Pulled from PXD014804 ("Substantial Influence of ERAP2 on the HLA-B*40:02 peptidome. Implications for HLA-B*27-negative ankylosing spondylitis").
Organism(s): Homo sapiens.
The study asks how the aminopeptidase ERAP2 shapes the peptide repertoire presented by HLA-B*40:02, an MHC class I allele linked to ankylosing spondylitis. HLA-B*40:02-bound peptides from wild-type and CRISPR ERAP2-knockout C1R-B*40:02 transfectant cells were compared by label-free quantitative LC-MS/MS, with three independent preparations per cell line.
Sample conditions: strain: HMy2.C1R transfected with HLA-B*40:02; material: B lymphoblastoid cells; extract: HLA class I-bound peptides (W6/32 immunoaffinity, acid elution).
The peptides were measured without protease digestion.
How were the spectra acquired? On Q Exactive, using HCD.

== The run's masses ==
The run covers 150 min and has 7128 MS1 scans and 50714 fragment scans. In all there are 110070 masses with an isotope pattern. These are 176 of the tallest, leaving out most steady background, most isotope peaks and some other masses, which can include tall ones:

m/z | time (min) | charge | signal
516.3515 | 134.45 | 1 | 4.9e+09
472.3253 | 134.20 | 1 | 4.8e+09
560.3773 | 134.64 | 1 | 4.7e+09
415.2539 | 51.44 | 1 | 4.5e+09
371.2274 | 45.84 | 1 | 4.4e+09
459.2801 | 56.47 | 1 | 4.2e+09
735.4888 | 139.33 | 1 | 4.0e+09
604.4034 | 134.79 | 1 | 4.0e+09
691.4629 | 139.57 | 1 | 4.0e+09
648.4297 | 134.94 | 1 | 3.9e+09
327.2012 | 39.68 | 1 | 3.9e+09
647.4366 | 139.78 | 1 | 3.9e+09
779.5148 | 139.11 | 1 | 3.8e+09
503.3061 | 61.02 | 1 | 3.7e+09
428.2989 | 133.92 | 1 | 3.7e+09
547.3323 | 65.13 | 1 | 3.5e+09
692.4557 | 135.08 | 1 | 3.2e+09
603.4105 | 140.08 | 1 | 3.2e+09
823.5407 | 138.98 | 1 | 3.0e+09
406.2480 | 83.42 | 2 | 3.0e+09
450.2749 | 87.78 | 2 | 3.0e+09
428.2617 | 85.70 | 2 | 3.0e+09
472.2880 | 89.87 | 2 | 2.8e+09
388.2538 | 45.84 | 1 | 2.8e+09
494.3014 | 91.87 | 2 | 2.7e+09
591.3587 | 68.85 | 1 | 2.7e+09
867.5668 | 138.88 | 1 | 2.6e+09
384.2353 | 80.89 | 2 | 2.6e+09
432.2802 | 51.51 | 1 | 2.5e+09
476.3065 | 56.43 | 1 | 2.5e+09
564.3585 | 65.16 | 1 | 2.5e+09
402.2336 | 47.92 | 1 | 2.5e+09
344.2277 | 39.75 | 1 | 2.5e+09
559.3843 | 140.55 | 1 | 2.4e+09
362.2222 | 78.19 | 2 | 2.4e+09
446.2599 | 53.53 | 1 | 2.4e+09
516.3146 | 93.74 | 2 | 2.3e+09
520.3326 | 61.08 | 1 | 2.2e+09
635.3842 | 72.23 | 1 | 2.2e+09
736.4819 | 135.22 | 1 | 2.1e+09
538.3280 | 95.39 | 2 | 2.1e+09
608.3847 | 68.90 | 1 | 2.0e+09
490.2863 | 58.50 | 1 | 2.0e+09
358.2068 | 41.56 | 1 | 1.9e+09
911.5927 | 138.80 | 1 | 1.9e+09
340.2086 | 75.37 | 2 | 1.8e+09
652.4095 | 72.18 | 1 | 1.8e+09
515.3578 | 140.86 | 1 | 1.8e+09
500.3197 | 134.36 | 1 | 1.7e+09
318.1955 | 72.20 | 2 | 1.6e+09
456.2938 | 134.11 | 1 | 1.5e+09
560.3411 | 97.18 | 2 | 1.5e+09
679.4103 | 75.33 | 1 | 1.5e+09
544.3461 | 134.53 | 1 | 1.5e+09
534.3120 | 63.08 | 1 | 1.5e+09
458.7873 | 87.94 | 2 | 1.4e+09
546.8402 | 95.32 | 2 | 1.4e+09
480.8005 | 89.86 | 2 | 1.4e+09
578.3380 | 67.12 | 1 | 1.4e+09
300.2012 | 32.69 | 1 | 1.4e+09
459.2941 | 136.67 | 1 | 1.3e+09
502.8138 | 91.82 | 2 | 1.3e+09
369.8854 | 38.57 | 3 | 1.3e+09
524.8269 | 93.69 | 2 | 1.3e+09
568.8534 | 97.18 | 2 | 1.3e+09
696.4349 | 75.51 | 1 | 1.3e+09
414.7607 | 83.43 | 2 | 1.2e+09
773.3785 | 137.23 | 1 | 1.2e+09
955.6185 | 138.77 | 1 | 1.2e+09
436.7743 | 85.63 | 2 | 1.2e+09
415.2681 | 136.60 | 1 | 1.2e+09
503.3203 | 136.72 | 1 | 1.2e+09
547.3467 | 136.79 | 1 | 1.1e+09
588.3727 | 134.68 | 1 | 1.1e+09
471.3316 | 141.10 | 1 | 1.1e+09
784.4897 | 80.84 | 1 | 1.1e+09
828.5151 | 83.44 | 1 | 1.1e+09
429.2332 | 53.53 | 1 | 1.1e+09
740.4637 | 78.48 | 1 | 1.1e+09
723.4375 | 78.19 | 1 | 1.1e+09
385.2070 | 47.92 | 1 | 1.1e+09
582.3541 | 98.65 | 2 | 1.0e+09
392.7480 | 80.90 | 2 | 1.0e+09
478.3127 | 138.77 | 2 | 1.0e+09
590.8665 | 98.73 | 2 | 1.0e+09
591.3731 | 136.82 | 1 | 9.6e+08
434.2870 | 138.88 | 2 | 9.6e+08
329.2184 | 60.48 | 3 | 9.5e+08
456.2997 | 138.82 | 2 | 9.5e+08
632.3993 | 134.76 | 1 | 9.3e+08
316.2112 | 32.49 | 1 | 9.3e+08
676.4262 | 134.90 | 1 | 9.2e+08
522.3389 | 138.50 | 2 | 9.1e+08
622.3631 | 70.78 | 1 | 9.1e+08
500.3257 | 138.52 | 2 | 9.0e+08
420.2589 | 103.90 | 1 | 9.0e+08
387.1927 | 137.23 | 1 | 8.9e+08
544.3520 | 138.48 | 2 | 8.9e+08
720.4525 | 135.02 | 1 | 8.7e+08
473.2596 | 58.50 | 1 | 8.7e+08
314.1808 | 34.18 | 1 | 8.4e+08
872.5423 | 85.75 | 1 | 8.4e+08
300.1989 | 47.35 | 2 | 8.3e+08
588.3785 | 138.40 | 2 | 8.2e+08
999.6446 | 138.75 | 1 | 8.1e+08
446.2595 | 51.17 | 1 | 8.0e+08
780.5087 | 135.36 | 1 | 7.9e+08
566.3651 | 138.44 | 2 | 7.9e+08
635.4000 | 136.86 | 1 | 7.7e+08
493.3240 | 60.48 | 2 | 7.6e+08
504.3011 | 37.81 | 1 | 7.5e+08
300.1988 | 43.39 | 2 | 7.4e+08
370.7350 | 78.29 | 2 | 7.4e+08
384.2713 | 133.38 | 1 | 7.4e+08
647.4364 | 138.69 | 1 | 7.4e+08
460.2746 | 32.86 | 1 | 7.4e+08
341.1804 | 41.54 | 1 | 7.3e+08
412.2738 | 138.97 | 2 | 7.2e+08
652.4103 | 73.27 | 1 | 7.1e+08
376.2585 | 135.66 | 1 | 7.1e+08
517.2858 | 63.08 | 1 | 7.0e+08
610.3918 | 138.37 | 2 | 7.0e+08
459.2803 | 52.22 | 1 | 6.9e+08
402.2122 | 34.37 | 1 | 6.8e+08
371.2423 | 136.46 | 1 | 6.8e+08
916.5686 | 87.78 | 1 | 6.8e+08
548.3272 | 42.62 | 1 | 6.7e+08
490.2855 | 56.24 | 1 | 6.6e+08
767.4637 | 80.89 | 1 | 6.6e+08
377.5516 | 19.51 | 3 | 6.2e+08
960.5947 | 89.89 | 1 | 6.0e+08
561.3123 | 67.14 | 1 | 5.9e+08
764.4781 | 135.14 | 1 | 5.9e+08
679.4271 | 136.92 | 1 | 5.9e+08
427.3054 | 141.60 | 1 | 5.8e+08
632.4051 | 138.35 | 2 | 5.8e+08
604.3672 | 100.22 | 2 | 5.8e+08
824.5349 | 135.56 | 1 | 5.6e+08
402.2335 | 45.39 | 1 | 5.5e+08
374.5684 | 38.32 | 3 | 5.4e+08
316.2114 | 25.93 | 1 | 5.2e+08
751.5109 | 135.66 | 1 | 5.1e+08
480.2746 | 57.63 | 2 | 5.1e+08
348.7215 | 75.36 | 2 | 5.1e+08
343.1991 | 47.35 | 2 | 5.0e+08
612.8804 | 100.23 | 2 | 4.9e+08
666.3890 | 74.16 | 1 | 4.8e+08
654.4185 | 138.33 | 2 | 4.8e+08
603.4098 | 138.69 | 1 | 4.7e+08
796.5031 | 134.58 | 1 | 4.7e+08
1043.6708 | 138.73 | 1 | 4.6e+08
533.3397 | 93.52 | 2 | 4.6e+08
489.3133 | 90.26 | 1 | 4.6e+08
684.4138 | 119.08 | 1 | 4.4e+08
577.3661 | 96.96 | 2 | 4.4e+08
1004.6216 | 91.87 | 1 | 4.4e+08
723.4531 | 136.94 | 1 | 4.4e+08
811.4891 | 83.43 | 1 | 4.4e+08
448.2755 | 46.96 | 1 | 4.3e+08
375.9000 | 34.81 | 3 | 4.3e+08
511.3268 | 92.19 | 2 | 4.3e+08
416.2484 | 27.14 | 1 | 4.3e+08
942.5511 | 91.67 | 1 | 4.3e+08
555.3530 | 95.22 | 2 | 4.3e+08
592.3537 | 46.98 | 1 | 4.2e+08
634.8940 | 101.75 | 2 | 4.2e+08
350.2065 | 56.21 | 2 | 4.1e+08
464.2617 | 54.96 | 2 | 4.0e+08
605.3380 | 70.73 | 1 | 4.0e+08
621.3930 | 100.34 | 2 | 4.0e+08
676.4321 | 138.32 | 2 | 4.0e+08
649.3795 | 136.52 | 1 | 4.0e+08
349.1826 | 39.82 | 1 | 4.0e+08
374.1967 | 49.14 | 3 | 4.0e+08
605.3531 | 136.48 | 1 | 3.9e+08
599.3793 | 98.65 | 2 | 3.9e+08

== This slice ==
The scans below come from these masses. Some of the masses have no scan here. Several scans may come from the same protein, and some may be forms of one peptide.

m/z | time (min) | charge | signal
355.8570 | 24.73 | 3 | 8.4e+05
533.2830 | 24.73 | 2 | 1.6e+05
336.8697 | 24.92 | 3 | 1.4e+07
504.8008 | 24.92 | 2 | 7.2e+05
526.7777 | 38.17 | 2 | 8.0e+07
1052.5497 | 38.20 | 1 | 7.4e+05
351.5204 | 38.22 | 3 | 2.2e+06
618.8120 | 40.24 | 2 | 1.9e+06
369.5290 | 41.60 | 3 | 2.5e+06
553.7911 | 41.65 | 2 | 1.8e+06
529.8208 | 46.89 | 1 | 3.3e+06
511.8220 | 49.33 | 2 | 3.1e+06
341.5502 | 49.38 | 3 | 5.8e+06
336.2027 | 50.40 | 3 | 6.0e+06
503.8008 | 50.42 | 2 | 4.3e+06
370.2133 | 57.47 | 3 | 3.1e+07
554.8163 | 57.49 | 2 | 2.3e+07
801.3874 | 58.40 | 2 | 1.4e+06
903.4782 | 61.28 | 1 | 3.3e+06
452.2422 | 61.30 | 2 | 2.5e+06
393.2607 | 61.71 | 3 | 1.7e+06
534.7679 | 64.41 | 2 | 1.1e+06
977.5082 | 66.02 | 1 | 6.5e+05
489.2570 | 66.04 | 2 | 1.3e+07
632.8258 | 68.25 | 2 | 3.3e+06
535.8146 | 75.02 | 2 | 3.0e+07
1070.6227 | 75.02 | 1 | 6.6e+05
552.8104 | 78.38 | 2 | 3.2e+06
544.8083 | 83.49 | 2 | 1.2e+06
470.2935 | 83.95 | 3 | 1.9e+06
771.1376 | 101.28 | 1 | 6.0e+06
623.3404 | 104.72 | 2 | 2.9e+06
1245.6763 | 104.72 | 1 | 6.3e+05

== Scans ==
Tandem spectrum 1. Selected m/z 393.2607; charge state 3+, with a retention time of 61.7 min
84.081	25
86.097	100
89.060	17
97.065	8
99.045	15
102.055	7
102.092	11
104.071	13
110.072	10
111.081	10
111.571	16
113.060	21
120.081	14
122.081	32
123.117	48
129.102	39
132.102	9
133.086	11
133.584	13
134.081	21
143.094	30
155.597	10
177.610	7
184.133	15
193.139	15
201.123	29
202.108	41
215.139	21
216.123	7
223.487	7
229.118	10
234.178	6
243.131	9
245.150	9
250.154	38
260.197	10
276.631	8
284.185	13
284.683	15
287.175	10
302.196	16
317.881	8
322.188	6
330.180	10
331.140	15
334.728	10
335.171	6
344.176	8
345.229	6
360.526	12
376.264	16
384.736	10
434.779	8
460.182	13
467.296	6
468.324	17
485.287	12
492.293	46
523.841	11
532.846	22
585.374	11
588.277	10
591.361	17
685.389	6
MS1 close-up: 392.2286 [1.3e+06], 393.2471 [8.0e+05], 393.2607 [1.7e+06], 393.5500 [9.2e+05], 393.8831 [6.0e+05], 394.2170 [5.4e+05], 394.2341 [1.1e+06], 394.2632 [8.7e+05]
Ions assigned: 132.10 = y(1) +L, 260.20 = y(2) +K, 376.26 = y(6)++, 468.32 = y(8)++ +AI, 532.85 = y(9)++ +E, 523.84 = b(9)++, 215.14 = a(2), 322.19 = int(AIH), 84.08 = imm(K-NH3), 86.10 = imm(L/I), 102.06 = imm(E), 110.07 = imm(H)
Proposed peptide: LEAIHIIKKL
Chance of being right: 99%
Alternative assignments: -

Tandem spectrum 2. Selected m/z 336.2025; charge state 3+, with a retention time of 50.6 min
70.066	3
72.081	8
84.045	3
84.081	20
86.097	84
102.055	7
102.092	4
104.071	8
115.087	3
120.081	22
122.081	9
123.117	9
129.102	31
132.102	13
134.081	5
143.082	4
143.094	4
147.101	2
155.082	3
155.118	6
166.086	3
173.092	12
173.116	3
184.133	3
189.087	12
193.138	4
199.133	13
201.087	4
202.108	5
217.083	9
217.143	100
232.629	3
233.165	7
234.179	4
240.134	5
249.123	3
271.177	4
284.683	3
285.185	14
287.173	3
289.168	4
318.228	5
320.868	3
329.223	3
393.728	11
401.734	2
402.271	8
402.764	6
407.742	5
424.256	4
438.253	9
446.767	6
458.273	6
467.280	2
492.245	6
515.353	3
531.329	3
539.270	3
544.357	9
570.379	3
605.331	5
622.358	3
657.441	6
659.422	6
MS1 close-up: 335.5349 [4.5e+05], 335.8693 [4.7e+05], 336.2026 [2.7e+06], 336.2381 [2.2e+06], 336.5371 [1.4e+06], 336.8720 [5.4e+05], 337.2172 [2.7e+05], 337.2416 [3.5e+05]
Ions assigned: 132.10 = y(1) +I, 402.27 = y(4) +KAA, 515.35 = y(5) +I, 217.08 = b(2) +SE, 173.09 = b(3)++ +K, 492.25 = b(4) +F, 605.33 = b(5) +I, 438.25 = b(8)++ +KAA, 393.73 = b(7)-H2O++, 189.09 = a(2), 271.18 = int(KAA), 84.05 = imm(E-H2O), 84.08 = imm(K-NH3), 86.10 = imm(L/I), 102.06 = imm(E), 120.08 = imm(F)
Proposed peptide: SEKFIKAAI
Chance of being right: 99%
Alternative assignments: -

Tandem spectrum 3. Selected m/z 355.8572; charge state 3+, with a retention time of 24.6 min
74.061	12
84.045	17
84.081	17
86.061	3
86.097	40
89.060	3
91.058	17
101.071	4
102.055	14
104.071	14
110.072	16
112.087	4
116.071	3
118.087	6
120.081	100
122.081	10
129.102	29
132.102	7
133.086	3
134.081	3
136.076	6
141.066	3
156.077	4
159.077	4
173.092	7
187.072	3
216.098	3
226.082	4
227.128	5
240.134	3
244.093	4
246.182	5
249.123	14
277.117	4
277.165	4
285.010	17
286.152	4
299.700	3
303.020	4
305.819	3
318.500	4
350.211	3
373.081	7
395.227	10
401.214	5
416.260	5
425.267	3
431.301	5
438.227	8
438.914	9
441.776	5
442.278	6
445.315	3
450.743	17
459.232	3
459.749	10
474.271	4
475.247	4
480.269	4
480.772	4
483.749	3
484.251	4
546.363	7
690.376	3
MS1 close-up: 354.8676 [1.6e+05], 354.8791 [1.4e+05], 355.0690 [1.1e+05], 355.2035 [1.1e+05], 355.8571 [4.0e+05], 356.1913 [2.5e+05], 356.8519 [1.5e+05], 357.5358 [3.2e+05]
Ions assigned: 118.09 = y(1) +V, 246.18 = y(2) +K, 445.32 = y(4) +AK, 546.36 = y(5) +T, 395.23 = y(7)++ +NE, 459.75 = y(8)++ +E, 277.12 = b(2) +FE, 450.74 = y(8)-H2O++, 249.12 = a(2), 74.06 = imm(T), 84.05 = imm(E-H2O), 84.08 = imm(K-NH3), 102.06 = imm(E), 120.08 = imm(F)
Proposed peptide: FENETAKKV
Chance of being right: 99%
Alternative assignments: -

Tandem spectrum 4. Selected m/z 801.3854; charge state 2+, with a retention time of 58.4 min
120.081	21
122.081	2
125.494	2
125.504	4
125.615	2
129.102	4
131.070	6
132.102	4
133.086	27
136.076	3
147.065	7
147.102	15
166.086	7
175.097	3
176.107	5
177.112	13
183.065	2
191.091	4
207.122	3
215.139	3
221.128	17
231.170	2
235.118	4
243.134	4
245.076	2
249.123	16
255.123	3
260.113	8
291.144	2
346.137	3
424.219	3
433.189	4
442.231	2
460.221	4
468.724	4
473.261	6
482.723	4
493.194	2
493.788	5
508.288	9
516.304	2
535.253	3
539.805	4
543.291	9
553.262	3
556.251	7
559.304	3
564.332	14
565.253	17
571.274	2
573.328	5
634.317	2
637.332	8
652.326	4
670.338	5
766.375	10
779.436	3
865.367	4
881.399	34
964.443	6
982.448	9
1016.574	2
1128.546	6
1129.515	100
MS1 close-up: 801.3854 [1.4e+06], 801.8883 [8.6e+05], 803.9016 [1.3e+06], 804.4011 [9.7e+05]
Ions assigned: none made
Proposed peptide: unassigned

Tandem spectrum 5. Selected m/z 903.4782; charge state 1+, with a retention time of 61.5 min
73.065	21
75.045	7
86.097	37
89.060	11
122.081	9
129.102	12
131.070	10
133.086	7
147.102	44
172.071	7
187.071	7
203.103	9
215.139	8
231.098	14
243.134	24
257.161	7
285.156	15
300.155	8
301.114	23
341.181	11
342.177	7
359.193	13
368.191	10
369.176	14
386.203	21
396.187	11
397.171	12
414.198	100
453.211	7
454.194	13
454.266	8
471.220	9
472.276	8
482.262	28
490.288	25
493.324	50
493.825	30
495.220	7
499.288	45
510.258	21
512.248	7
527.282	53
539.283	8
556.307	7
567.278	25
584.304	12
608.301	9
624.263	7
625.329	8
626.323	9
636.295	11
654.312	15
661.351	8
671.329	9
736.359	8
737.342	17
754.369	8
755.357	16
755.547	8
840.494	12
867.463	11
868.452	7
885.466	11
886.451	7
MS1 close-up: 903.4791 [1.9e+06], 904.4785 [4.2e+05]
Ions assigned: 490.29 = y(4), 661.35 = y(6) +NG, 243.13 = b(2) +LE, 414.20 = b(4) +NG, 472.28 = y(4)-H2O, 396.19 = b(4)-H2O, 397.17 = b(4)-NH3, 654.31 = b(6)-NH3, 754.37 = b(7)-H2O, 755.36 = b(7)-NH3, 215.14 = a(2), 386.20 = a(4), 885.47 = precursor-H2O, 886.45 = precursor-NH3, 301.11 = int(ENG), 341.18 = int(KET-H2O), 359.19 = int(KET), 86.10 = imm(L/I)
Proposed peptide: LENGKETL
Chance of being right: 85%
Alternative assignments: EIGNLEKT, 10%
More than one sequence is compatible with the scan.

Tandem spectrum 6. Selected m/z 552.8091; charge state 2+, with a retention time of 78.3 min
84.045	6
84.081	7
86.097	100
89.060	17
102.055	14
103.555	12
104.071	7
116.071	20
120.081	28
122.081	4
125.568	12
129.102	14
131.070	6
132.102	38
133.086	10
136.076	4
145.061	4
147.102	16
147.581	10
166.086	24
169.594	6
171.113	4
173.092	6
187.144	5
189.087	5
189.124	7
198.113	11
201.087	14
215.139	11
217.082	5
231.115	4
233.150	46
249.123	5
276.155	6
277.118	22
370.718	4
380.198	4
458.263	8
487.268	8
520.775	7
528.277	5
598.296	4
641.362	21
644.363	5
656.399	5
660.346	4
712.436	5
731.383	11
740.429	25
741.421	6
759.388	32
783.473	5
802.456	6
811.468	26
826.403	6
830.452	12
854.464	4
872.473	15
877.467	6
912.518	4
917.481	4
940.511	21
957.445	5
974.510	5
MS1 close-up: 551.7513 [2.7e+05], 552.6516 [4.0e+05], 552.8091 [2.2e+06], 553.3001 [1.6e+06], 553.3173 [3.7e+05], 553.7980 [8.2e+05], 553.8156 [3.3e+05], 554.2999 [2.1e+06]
Ions assigned: 132.10 = y(1) +L, 233.15 = y(2) +T, 217.08 = b(2) +SE, 458.26 = b(4) +KI, 644.36 = b(6) +SV, 759.39 = b(7) +D, 380.20 = b(7)++, 872.47 = b(8) +I, 487.27 = b(9)++ +T, 215.14 = y(2)-H2O, 854.46 = b(8)-H2O, 189.09 = a(2), 84.05 = imm(E-H2O), 84.08 = imm(K-NH3), 86.10 = imm(L/I), 102.06 = imm(E)
Proposed peptide: SEKISVDITL
Chance of being right: 99%
Alternative assignments: -

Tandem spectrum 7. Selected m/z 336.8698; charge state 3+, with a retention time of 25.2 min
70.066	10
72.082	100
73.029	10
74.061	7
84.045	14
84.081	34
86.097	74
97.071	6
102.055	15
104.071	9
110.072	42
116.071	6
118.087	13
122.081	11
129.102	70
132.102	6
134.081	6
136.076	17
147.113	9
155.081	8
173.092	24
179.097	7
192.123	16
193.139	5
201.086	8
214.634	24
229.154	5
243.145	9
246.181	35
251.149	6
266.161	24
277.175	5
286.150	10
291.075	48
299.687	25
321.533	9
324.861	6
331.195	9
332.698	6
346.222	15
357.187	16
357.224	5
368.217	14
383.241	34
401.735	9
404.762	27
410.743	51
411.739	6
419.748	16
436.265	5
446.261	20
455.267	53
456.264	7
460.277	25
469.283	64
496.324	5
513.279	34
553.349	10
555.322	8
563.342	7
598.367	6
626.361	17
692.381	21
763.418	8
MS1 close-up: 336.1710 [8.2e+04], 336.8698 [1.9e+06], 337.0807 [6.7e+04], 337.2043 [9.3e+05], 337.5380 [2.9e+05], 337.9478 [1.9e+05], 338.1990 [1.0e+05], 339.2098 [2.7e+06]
Ions assigned: 118.09 = y(1) +V, 246.18 = y(2) +K, 383.24 = y(3) +H, 192.12 = y(3)++, 496.32 = y(4) +L, 553.35 = y(5) +G, 277.18 = y(5)++, 404.76 = y(7)++ +RV, 469.28 = y(8)++ +E, 201.09 = b(2) +AE, 357.19 = b(3) +R, 179.10 = b(3)++, 513.28 = b(5) +VG, 626.36 = b(6) +L, 763.42 = b(7) +H, 446.26 = b(8)++ +K, 229.15 = y(2)-NH3, 460.28 = y(8)-H2O++, 173.09 = a(2), 598.37 = a(6), 331.20 = precursor-NH3+++, 251.15 = int(LH), 266.16 = int(HK), 286.15 = int(ER), 436.27 = int(GLHK), 72.08 = imm(V), 84.05 = imm(E-H2O), 84.08 = imm(K-NH3), 86.10 = imm(L/I), 102.06 = imm(E), 110.07 = imm(H)
Proposed peptide: AERVGLHKV
Chance of being right: 99%
Alternative assignments: -

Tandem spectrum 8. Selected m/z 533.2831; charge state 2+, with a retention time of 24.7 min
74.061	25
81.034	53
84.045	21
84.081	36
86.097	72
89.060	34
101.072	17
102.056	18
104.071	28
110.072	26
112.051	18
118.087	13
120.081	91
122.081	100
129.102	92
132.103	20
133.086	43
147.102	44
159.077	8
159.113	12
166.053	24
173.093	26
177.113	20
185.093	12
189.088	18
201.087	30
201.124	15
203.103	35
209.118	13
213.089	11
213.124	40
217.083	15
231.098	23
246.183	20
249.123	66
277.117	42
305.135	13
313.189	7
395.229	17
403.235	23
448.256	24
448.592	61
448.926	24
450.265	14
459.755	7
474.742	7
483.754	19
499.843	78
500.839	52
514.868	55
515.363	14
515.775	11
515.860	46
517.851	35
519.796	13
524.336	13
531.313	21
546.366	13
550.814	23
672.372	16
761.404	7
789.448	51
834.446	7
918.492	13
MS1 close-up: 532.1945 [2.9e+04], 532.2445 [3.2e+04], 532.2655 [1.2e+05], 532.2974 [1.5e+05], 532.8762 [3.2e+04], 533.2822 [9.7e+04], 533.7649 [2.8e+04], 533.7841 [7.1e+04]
Same neutral mass as scan 3, in a different charge state and at about the same time. The peaks in common include that scan's b(2), y(1), y(2), y(5), y(7)++ and y(8)++.
Ions assigned: 118.09 = y(1) +V, 246.18 = y(2) +K, 546.37 = y(5) +TAK, 789.45 = y(7) +NE, 395.23 = y(7)++, 918.49 = y(8) +E, 459.76 = y(8)++, 277.12 = b(2) +FE, 474.74 = b(8)++, 249.12 = a(2), 74.06 = imm(T), 84.05 = imm(E-H2O), 84.08 = imm(K-NH3), 102.06 = imm(E), 120.08 = imm(F)
Proposed peptide: FENETAKKV
Chance of being right: 98%
Alternative assignments: -

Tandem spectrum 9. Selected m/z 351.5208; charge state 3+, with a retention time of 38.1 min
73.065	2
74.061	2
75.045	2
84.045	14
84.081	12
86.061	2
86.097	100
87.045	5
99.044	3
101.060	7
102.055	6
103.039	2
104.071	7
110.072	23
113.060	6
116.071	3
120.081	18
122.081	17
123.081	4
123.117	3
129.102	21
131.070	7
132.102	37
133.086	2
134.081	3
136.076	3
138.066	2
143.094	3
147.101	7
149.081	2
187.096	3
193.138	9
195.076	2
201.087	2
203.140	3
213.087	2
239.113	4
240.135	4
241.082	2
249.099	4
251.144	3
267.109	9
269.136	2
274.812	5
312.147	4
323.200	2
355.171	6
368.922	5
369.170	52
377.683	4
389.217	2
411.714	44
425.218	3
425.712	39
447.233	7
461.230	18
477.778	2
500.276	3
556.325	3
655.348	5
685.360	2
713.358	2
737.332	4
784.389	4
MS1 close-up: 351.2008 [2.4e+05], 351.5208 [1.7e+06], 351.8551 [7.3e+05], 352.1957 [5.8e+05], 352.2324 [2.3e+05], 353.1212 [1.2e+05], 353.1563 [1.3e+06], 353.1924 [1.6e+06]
Ions assigned: 132.10 = y(1) +L, 203.14 = y(2) +A, 267.11 = b(2) +HE, 312.15 = b(5)++ +AER, 737.33 = b(6) +N, 369.17 = b(6)++, 425.71 = b(7)++ +I, 461.23 = b(8)++ +A, 249.10 = b(2)-H2O, 239.11 = a(2), 201.09 = int(EA), 84.05 = imm(E-H2O), 86.10 = imm(L/I), 102.06 = imm(E), 110.07 = imm(H)
Proposed peptide: HEAERNIAL
Chance of being right: 99%
Alternative assignments: -

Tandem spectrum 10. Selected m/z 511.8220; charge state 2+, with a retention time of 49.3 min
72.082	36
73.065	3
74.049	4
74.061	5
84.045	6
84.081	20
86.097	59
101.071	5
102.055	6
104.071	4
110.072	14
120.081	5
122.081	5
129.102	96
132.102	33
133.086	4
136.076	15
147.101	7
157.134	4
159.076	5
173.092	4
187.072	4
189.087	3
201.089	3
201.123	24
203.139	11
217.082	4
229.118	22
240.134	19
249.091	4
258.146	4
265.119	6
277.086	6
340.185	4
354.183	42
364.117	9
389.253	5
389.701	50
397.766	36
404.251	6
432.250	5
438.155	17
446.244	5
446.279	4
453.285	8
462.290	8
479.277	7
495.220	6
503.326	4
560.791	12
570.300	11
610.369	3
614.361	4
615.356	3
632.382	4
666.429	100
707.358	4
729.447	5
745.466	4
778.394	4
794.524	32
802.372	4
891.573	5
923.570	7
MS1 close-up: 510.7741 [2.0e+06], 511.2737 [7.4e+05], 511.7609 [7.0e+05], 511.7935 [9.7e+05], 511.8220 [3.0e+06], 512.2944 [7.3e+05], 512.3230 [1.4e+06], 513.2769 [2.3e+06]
Ions assigned: 132.10 = y(1) +L, 203.14 = y(2) +A, 666.43 = y(6), 794.52 = y(7) +K, 397.77 = y(7)++, 923.57 = y(8) +E, 462.29 = y(8)++, 229.12 = b(2) +VE, 610.37 = b(5) +KPR, 446.28 = b(8)++ +PLA, 389.25 = y(7)-NH3++, 453.29 = y(8)-H2O++, 340.19 = b(3)-NH3, 201.12 = a(2), 240.13 = int(EK-H2O), 258.15 = int(EK), 72.08 = imm(V), 84.05 = imm(E-H2O), 84.08 = imm(K-NH3), 86.10 = imm(L/I), 102.06 = imm(E)
Proposed peptide: VEKPRPLAL
Chance of being right: 99%
Alternative assignments: -

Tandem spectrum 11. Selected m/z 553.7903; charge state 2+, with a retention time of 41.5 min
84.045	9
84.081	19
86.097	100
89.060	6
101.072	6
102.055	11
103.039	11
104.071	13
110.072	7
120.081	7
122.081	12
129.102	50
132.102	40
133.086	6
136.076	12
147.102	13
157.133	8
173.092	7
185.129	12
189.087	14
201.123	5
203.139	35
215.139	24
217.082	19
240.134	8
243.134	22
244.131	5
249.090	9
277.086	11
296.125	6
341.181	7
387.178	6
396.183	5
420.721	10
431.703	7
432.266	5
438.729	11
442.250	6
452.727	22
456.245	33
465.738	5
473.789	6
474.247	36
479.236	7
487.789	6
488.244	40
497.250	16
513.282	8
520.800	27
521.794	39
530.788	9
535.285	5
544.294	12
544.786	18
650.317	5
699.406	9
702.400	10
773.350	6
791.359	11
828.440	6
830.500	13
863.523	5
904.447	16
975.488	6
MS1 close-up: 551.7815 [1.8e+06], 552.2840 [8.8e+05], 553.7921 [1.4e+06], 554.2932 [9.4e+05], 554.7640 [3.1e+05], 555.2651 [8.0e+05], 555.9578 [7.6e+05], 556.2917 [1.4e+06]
Ions assigned: 132.10 = y(1) +L, 203.14 = y(2) +A, 702.40 = y(6), 830.50 = y(7) +K, 277.09 = b(2) +M(ox)E, 791.36 = b(6), 396.18 = b(6)++, 904.45 = b(7) +L, 452.73 = b(7)++, 975.49 = b(8) +A, 488.24 = b(8)++, 185.13 = y(2)-H2O, 341.18 = b(3)-CH4SO, 773.35 = b(6)-H2O, 387.18 = b(6)-H2O++, 479.24 = b(8)-H2O++, 249.09 = a(2), 521.79 = precursor-CH4SO++, 544.79 = precursor-H2O++, 84.05 = imm(E-H2O), 84.08 = imm(K-NH3), 86.10 = imm(L/I), 102.06 = imm(E)
Proposed peptide: M(ox)EKEKELAL
Chance of being right: 95%
Alternative assignments: -

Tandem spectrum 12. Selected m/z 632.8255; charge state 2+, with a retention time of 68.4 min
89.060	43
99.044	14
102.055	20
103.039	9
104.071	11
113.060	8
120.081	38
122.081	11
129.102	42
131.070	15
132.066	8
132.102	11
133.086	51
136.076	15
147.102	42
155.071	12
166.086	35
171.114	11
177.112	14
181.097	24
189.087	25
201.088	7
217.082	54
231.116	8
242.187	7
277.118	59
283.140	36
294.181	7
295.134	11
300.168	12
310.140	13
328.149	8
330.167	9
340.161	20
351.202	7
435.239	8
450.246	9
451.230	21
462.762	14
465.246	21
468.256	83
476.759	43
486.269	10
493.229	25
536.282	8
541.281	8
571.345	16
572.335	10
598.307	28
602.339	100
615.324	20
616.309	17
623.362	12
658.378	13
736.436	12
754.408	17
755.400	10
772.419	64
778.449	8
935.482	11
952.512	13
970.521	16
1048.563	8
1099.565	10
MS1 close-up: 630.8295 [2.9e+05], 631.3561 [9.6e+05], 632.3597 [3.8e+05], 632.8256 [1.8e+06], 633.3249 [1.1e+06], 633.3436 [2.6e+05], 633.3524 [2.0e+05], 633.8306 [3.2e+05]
Ions assigned: 166.09 = y(1) +F, 493.23 = y(4) +PTE, 935.48 = y(8), 1048.56 = y(9) +I, 217.08 = b(2) +SE, 330.17 = b(3) +I, 571.35 = b(5) +KI, 658.38 = b(6) +S, 772.42 = b(7) +N, 435.24 = b(8)++ +P, 970.52 = b(9) +T, 1099.57 = b(10) +E, 277.12 = y(2)-H2O, 754.41 = b(7)-H2O, 755.40 = b(7)-NH3, 952.51 = b(9)-H2O, 476.76 = b(9)-H2O++, 541.28 = b(10)-H2O++, 189.09 = a(2), 310.14 = int(PTE-H2O), 328.15 = int(PTE), 102.06 = imm(E), 120.08 = imm(F)
Proposed peptide: SEIKISNPTEF
Chance of being right: 99%
Alternative assignments: -

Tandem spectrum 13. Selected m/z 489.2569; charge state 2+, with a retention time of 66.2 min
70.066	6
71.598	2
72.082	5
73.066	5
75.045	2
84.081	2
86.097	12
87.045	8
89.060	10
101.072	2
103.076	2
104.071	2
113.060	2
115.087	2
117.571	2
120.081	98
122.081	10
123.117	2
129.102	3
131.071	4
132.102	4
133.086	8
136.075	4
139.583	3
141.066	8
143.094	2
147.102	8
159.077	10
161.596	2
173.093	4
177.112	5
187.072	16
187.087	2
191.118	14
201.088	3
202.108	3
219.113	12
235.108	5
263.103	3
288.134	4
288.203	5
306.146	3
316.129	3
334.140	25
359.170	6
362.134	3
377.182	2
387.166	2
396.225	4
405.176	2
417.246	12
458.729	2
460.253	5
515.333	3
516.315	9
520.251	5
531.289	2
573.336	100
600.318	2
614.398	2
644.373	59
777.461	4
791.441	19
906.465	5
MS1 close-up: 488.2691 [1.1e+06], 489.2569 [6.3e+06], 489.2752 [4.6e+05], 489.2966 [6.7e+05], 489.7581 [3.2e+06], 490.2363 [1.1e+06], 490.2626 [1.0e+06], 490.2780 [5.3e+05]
Ions assigned: 132.10 = y(1) +L, 288.20 = y(2) +R, 417.25 = y(3) +E, 516.32 = y(4) +V, 573.34 = y(5) +G, 644.37 = y(6) +A, 791.44 = y(7) +F, 396.23 = y(7)++, 906.47 = y(8) +D, 187.07 = b(2) +AD, 334.14 = b(3) +F, 405.18 = b(4) +A, 316.13 = b(3)-H2O, 387.17 = b(4)-H2O, 159.08 = a(2), 306.15 = a(3), 377.18 = a(4), 191.12 = int(FA-CO), 219.11 = int(FA), 235.11 = int(DF-CO), 263.10 = int(DF), 72.08 = imm(V), 86.10 = imm(L/I), 120.08 = imm(F)
Proposed peptide: ADFAGVERL
Chance of being right: 99%
Alternative assignments: -

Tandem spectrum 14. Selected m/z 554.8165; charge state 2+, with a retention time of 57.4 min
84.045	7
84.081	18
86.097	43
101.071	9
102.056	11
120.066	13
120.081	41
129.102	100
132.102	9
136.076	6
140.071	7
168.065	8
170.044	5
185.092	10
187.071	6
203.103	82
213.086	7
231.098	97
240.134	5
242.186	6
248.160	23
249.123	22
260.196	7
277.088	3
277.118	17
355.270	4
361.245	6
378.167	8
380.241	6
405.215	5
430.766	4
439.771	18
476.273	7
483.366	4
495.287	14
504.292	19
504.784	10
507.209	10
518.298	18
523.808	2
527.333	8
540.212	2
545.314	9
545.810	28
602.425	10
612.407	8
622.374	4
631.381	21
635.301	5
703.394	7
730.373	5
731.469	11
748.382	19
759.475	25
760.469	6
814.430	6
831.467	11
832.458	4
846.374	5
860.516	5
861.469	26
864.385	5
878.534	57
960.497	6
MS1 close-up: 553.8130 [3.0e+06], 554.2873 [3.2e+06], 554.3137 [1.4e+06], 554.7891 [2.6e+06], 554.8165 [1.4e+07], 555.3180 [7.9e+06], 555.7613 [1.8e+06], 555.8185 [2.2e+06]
Ions assigned: 120.07 = y(1) +T, 248.16 = y(2) +K, 361.25 = y(3) +L, 602.43 = y(5) +KI, 731.47 = y(6) +E, 878.53 = y(7) +F, 439.77 = y(7)++, 504.29 = y(8)++ +E, 231.10 = b(2) +TE, 378.17 = b(3) +F, 507.21 = b(4) +E, 635.30 = b(5) +K, 748.38 = b(6) +I, 861.47 = b(7) +L, 495.29 = b(8)++ +K, 102.06 = y(1)-H2O, 860.52 = y(7)-H2O, 430.77 = y(7)-H2O++, 213.09 = b(2)-H2O, 730.37 = b(6)-H2O, 203.10 = a(2), 545.81 = precursor-H2O++, 242.19 = int(KI), 249.12 = int(EF-CO), 277.12 = int(EF), 355.27 = int(KIL), 405.22 = int(FEK), 483.37 = int(KILK), 518.30 = int(FEKI), 84.05 = imm(E-H2O), 84.08 = imm(K-NH3), 86.10 = imm(L/I), 120.08 = imm(F)
Proposed peptide: TEFEKILKT
Chance of being right: 99%
Alternative assignments: -

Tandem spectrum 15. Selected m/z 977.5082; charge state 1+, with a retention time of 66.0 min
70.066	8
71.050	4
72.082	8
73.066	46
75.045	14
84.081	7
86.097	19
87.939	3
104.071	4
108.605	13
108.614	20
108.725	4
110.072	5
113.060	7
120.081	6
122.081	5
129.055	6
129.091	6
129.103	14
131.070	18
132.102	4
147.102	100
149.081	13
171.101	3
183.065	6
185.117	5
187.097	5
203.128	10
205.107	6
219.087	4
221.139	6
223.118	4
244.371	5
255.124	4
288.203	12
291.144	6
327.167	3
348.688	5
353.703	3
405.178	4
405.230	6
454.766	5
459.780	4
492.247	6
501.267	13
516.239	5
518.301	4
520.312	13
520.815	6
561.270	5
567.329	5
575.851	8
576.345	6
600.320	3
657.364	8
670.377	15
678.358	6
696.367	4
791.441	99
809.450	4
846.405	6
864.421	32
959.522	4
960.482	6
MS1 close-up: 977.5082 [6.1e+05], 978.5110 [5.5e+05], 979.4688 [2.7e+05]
Same neutral mass as scan 13, at another charge and at about the same time. The peaks in common include scan 13's b(4), y(1), y(2) and y(7).
Ions assigned: 132.10 = y(1) +L, 288.20 = y(2) +R, 791.44 = y(7), 405.18 = b(4), 561.27 = b(6) +GV, 846.41 = b(8) +ER, 960.48 = precursor-NH3, 72.08 = imm(V), 86.10 = imm(L/I), 120.08 = imm(F)
Proposed peptide: ADFAGVERL
Chance of being right: 98%
Alternative assignments: -

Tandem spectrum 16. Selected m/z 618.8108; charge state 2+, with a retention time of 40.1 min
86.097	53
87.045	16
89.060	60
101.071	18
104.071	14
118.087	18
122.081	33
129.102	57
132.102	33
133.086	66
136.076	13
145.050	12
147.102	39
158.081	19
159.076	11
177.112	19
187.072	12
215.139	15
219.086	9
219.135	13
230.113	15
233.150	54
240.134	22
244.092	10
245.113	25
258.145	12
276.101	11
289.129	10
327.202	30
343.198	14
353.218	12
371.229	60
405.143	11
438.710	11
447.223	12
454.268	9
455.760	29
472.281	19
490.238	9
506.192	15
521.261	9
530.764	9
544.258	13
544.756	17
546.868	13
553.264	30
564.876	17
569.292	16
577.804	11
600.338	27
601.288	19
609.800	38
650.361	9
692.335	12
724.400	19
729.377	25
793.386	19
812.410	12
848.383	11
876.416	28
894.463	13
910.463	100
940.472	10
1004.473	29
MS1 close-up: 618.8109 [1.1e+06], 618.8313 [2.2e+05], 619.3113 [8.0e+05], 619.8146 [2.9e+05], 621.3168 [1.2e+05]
Ions assigned: 132.10 = y(1) +L, 233.15 = y(2) +T, 258.15 = b(2) +KE, 371.23 = b(3) +I, 472.28 = b(4) +T, 600.34 = b(5) +Q, 729.38 = b(6) +E, 876.42 = b(7) +M(ox), 438.71 = b(7)++, 1004.47 = b(8) +Q, 553.26 = b(9)++ +T, 215.14 = y(2)-H2O, 343.20 = y(3)-H2O, 490.24 = y(4)-H2O, 848.38 = y(7)-H2O, 240.13 = b(2)-H2O, 353.22 = b(3)-H2O, 454.27 = b(4)-H2O, 812.41 = b(7)-CH4SO, 940.47 = b(8)-CH4SO, 544.26 = b(9)-H2O++, 544.76 = b(9)-NH3++, 609.80 = precursor-H2O++, 405.14 = int(QEM(ox)), 506.19 = int(TQEM(ox)), 86.10 = imm(L/I), 101.07 = imm(Q)
Proposed peptide: KEITQEM(ox)QTL
Chance of being right: 99%
Alternative assignments: -

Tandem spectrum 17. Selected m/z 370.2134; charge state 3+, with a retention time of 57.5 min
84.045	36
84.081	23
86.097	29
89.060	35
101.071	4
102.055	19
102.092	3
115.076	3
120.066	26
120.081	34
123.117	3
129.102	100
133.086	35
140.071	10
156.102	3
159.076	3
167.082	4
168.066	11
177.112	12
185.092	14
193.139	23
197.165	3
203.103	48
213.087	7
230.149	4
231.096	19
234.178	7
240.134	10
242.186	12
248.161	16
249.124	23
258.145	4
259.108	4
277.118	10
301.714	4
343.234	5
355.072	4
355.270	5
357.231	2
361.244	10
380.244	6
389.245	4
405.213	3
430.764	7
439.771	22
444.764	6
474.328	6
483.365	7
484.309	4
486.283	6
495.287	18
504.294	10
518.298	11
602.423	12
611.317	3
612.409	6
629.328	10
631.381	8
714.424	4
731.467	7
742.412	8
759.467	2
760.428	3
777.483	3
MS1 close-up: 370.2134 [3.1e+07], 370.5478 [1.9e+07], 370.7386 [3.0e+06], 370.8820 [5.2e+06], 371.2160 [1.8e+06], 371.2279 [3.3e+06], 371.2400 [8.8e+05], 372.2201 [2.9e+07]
The same neutral mass as scan 14, at another charge and at about the same time. Shared peaks include that scan's b(8)++, y(1), y(2), y(3), y(5), y(6), y(7)++ and y(8)++.
Ions assigned: 120.07 = y(1) +T, 248.16 = y(2) +K, 361.24 = y(3) +L, 474.33 = y(4) +I, 602.42 = y(5) +K, 301.71 = y(5)++, 731.47 = y(6) +E, 439.77 = y(7)++ +F, 504.29 = y(8)++ +E, 231.10 = b(2) +TE, 495.29 = b(8)++, 102.06 = y(1)-H2O, 230.15 = y(2)-H2O, 343.23 = y(3)-H2O, 357.23 = y(6)-H2O++, 430.76 = y(7)-H2O++, 213.09 = b(2)-H2O, 486.28 = b(8)-H2O++, 203.10 = a(2), 355.27 = int(KIL), 405.21 = int(FEK), 483.37 = int(KILK), 518.30 = int(FEKI), 84.05 = imm(E-H2O), 84.08 = imm(K-NH3), 86.10 = imm(L/I), 120.08 = imm(F)
Proposed peptide: TEFEKILKT
Chance of being right: 99%
Alternative assignments: -

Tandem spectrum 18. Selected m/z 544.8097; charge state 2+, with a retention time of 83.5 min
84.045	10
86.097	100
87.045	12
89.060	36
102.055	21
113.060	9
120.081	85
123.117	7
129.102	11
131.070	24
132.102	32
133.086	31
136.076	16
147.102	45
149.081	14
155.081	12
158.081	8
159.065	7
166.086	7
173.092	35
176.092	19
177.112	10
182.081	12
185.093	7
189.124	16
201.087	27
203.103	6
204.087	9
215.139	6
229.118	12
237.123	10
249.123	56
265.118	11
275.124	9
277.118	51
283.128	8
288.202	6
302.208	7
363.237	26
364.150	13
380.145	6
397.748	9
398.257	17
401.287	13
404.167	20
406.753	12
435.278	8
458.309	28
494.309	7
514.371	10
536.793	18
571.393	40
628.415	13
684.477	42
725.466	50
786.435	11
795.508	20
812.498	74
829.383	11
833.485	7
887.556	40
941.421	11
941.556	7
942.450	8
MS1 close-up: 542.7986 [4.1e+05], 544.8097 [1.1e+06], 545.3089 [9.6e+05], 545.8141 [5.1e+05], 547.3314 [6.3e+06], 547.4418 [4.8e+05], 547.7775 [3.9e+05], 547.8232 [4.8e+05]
Ions assigned: 132.10 = y(1) +I, 288.20 = y(2) +R, 401.29 = y(3) +L, 514.37 = y(4) +I, 628.42 = y(5) +N, 725.47 = y(6) +P, 363.24 = y(6)++, 812.50 = y(7) +S, 406.75 = y(7)++, 277.12 = b(2) +FE, 364.15 = b(3) +S, 397.75 = y(7)-H2O++, 249.12 = a(2), 185.09 = int(SP), 84.05 = imm(E-H2O), 86.10 = imm(L/I), 102.06 = imm(E), 120.08 = imm(F)
Proposed peptide: FESPNILRI
Chance of being right: 99%
Alternative assignments: -

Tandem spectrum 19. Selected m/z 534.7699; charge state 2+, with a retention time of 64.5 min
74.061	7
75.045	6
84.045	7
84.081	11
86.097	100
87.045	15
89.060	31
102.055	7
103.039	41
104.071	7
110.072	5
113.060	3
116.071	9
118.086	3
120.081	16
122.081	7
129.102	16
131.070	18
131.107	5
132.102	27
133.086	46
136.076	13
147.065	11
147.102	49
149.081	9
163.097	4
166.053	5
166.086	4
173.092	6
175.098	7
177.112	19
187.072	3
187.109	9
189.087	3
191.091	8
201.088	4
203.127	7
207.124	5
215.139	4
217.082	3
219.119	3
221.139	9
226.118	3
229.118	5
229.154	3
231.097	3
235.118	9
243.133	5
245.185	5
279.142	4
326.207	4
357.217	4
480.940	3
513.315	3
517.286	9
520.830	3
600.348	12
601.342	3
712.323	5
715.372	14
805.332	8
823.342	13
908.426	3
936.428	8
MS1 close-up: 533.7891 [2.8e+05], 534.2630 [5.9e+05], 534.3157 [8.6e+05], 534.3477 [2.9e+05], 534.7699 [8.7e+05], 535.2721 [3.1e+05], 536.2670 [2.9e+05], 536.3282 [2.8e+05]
Ions assigned: 132.10 = y(1) +L, 357.22 = y(3) +PQ, 513.32 = y(4) +R, 600.35 = y(5) +S, 715.37 = y(6) +D, 712.32 = b(6), 243.13 = y(2)-NH3, 84.05 = a(1), 86.10 = imm(L/I), 102.06 = imm(E)
Proposed peptide: (pyro)-QELDSRPQL
Chance of being right: 99%
Alternative assignments: -

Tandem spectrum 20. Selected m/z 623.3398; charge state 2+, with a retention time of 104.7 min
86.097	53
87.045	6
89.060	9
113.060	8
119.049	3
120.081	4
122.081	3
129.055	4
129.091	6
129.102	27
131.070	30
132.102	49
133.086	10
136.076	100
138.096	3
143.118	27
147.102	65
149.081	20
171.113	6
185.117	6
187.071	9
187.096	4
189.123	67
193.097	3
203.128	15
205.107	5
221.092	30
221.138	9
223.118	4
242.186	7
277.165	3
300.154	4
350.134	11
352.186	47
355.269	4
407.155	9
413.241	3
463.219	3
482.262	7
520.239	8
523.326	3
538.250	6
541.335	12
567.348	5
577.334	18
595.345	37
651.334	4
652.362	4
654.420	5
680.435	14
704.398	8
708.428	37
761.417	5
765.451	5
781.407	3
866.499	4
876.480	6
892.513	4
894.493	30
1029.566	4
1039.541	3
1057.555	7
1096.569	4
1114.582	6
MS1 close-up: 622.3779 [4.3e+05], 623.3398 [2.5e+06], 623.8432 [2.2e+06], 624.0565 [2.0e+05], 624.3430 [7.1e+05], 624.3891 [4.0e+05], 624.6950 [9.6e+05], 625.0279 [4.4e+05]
Ions assigned: 132.10 = y(1) +L, 189.12 = y(2) +G, 352.19 = y(3) +Y, 538.25 = y(5) +GE, 651.33 = y(6) +I, 892.51 = y(8) +KL, 482.26 = b(4), 595.35 = b(5) +L, 708.43 = b(6) +I, 765.45 = b(7) +G, 894.49 = b(8) +E, 1057.56 = b(9) +Y, 1114.58 = b(10) +G, 171.11 = y(2)-H2O, 463.22 = y(4)-H2O, 520.24 = y(5)-H2O, 577.33 = b(5)-H2O, 876.48 = b(8)-H2O, 1039.54 = b(9)-H2O, 1096.57 = b(10)-H2O, 567.35 = a(5), 680.44 = a(6), 866.50 = a(8), 1029.57 = a(9), 187.07 = int(GE), 193.10 = int(YG-CO), 221.09 = int(YG), 242.19 = int(LK), 300.15 = int(IGE), 350.13 = int(GEY), 355.27 = int(LKL), 407.16 = int(GEYG), 413.24 = int(LIGE), 86.10 = imm(L/I), 136.08 = imm(Y)
Proposed peptide: (pyro)-QELKLIGEYGL
Chance of being right: 99%
Alternative assignments: -

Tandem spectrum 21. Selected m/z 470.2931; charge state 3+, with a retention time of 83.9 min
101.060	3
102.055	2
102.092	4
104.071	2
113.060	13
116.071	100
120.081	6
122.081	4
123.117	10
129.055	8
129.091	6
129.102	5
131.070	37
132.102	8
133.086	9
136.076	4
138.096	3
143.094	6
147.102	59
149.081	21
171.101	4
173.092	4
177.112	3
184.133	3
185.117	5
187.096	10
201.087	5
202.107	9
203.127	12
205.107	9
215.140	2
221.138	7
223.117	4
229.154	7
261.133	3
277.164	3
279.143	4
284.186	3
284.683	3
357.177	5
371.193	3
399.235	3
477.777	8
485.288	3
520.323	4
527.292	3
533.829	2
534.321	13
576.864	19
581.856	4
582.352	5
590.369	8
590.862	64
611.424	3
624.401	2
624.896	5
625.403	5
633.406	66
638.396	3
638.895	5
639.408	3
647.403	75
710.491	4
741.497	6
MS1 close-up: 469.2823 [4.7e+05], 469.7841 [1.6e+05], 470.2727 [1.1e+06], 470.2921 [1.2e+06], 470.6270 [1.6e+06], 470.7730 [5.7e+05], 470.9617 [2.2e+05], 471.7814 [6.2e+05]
Ions assigned: 116.07 = y(1) +P, 229.15 = y(2) +L, 611.42 = y(5) +RLL, 710.49 = y(6) +V, 399.24 = b(3) +REI, 527.29 = b(4) +Q, 477.78 = b(8)++, 534.32 = b(9)++ +L, 590.86 = b(10)++ +L, 647.40 = b(11)++ +L, 581.86 = b(10)-H2O++, 582.35 = b(10)-NH3++, 638.40 = b(11)-H2O++, 638.90 = b(11)-NH3++, 173.09 = int(TA), 371.19 = int(EIQ), 102.06 = imm(E)
Proposed peptide: REIQTAVRLLLP
Chance of being right: 99%
Alternative assignments: -

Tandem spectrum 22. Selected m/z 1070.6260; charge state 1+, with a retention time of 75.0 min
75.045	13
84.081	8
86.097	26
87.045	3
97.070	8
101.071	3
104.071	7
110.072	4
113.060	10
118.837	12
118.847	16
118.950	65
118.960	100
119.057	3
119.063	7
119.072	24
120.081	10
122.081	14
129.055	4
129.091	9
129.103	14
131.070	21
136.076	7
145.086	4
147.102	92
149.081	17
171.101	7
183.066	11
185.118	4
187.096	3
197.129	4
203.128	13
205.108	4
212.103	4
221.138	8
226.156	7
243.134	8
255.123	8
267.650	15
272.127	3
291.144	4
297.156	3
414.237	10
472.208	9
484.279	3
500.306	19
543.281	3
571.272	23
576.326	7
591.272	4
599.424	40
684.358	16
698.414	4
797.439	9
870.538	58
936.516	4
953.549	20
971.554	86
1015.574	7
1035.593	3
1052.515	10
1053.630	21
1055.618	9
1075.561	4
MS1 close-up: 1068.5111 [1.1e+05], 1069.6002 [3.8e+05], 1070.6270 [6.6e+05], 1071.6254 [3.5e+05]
Ions assigned: 599.42 = y(5), 870.54 = y(8) +AAE, 272.13 = b(3) +AEA, 472.21 = b(5) +AE, 571.27 = b(6) +V, 684.36 = b(7) +I, 797.44 = b(8) +L, 953.55 = b(9) +R, 936.52 = b(9)-NH3, 543.28 = a(6), 86.10 = imm(L/I)
Proposed peptide: AEAAEVILRV
Chance of being right: 99%
Alternative assignments: -

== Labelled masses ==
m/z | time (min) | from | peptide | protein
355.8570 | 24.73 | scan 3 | FENETAKKV | CHD1L
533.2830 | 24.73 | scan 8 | FENETAKKV | CHD1L
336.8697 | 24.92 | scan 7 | AERVGLHKV | TOP2A
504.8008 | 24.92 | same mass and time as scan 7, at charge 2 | AERVGLHKV | TOP2A
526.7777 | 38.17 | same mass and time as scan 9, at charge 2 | HEAERNIAL | RANBP2 (or a close relative)
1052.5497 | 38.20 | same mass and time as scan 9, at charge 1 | HEAERNIAL | RANBP2 (or a close relative)
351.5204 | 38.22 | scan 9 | HEAERNIAL | RANBP2 (or a close relative)
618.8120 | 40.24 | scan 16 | KEITQEM(ox)QTL | SPG11
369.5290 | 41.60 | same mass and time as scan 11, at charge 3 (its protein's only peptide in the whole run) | M(ox)EKEKELAL | CEP135 (rests on one peptide)
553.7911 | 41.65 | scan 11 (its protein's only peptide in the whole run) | M(ox)EKEKELAL | CEP135 (rests on one peptide)
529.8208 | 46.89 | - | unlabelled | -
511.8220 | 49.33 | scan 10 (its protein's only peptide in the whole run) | VEKPRPLAL | PHF20 (rests on one peptide)
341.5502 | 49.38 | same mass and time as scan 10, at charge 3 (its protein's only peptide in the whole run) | VEKPRPLAL | PHF20 (rests on one peptide)
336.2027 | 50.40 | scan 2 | SEKFIKAAI | TOP2A
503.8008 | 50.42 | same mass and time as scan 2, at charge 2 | SEKFIKAAI | TOP2A
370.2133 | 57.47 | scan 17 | TEFEKILKT | COPS2
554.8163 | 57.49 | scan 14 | TEFEKILKT | COPS2
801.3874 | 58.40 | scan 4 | unlabelled | -
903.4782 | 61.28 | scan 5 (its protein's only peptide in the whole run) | LENGKETL | HLA-A (or a close relative) (rests on one peptide)
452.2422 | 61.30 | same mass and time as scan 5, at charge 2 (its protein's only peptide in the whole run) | LENGKETL | HLA-A (or a close relative) (rests on one peptide)
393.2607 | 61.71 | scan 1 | LEAIHIIKKL | CCT2
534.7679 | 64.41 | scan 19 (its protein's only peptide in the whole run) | (pyro)-QELDSRPQL | ISOC2 (rests on one peptide)
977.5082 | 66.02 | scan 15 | ADFAGVERL | CCT2
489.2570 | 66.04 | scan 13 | ADFAGVERL | CCT2
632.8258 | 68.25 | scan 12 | SEIKISNPTEF | NUSAP1
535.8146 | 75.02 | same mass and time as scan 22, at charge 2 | AEAAEVILRV | CCT2
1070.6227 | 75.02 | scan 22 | AEAAEVILRV | CCT2
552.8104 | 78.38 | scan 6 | SEKISVDITL | CGAS
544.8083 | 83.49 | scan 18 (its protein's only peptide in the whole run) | FESPNILRI | MLKL (rests on one peptide)
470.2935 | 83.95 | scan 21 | REIQTAVRLLLP | H2BC4 (or a close relative)
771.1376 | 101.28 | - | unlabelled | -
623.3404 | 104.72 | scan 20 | (pyro)-QELKLIGEYGL | RPS9
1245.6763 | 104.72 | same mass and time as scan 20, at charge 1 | (pyro)-QELKLIGEYGL | RPS9

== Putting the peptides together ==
- Scans 1, 13, 15 and 22: 3 peptides of T-complex protein 1 subunit beta (CCT2, P78371). These scans cover residues 196-205, 315-323 and 508-517 of its 535 residues.
- Scans 2 and 7: 2 peptides of DNA topoisomerase 2-alpha (TOP2A, P11388). These scans cover residues 395-403 and 980-988 of its 1531 residues.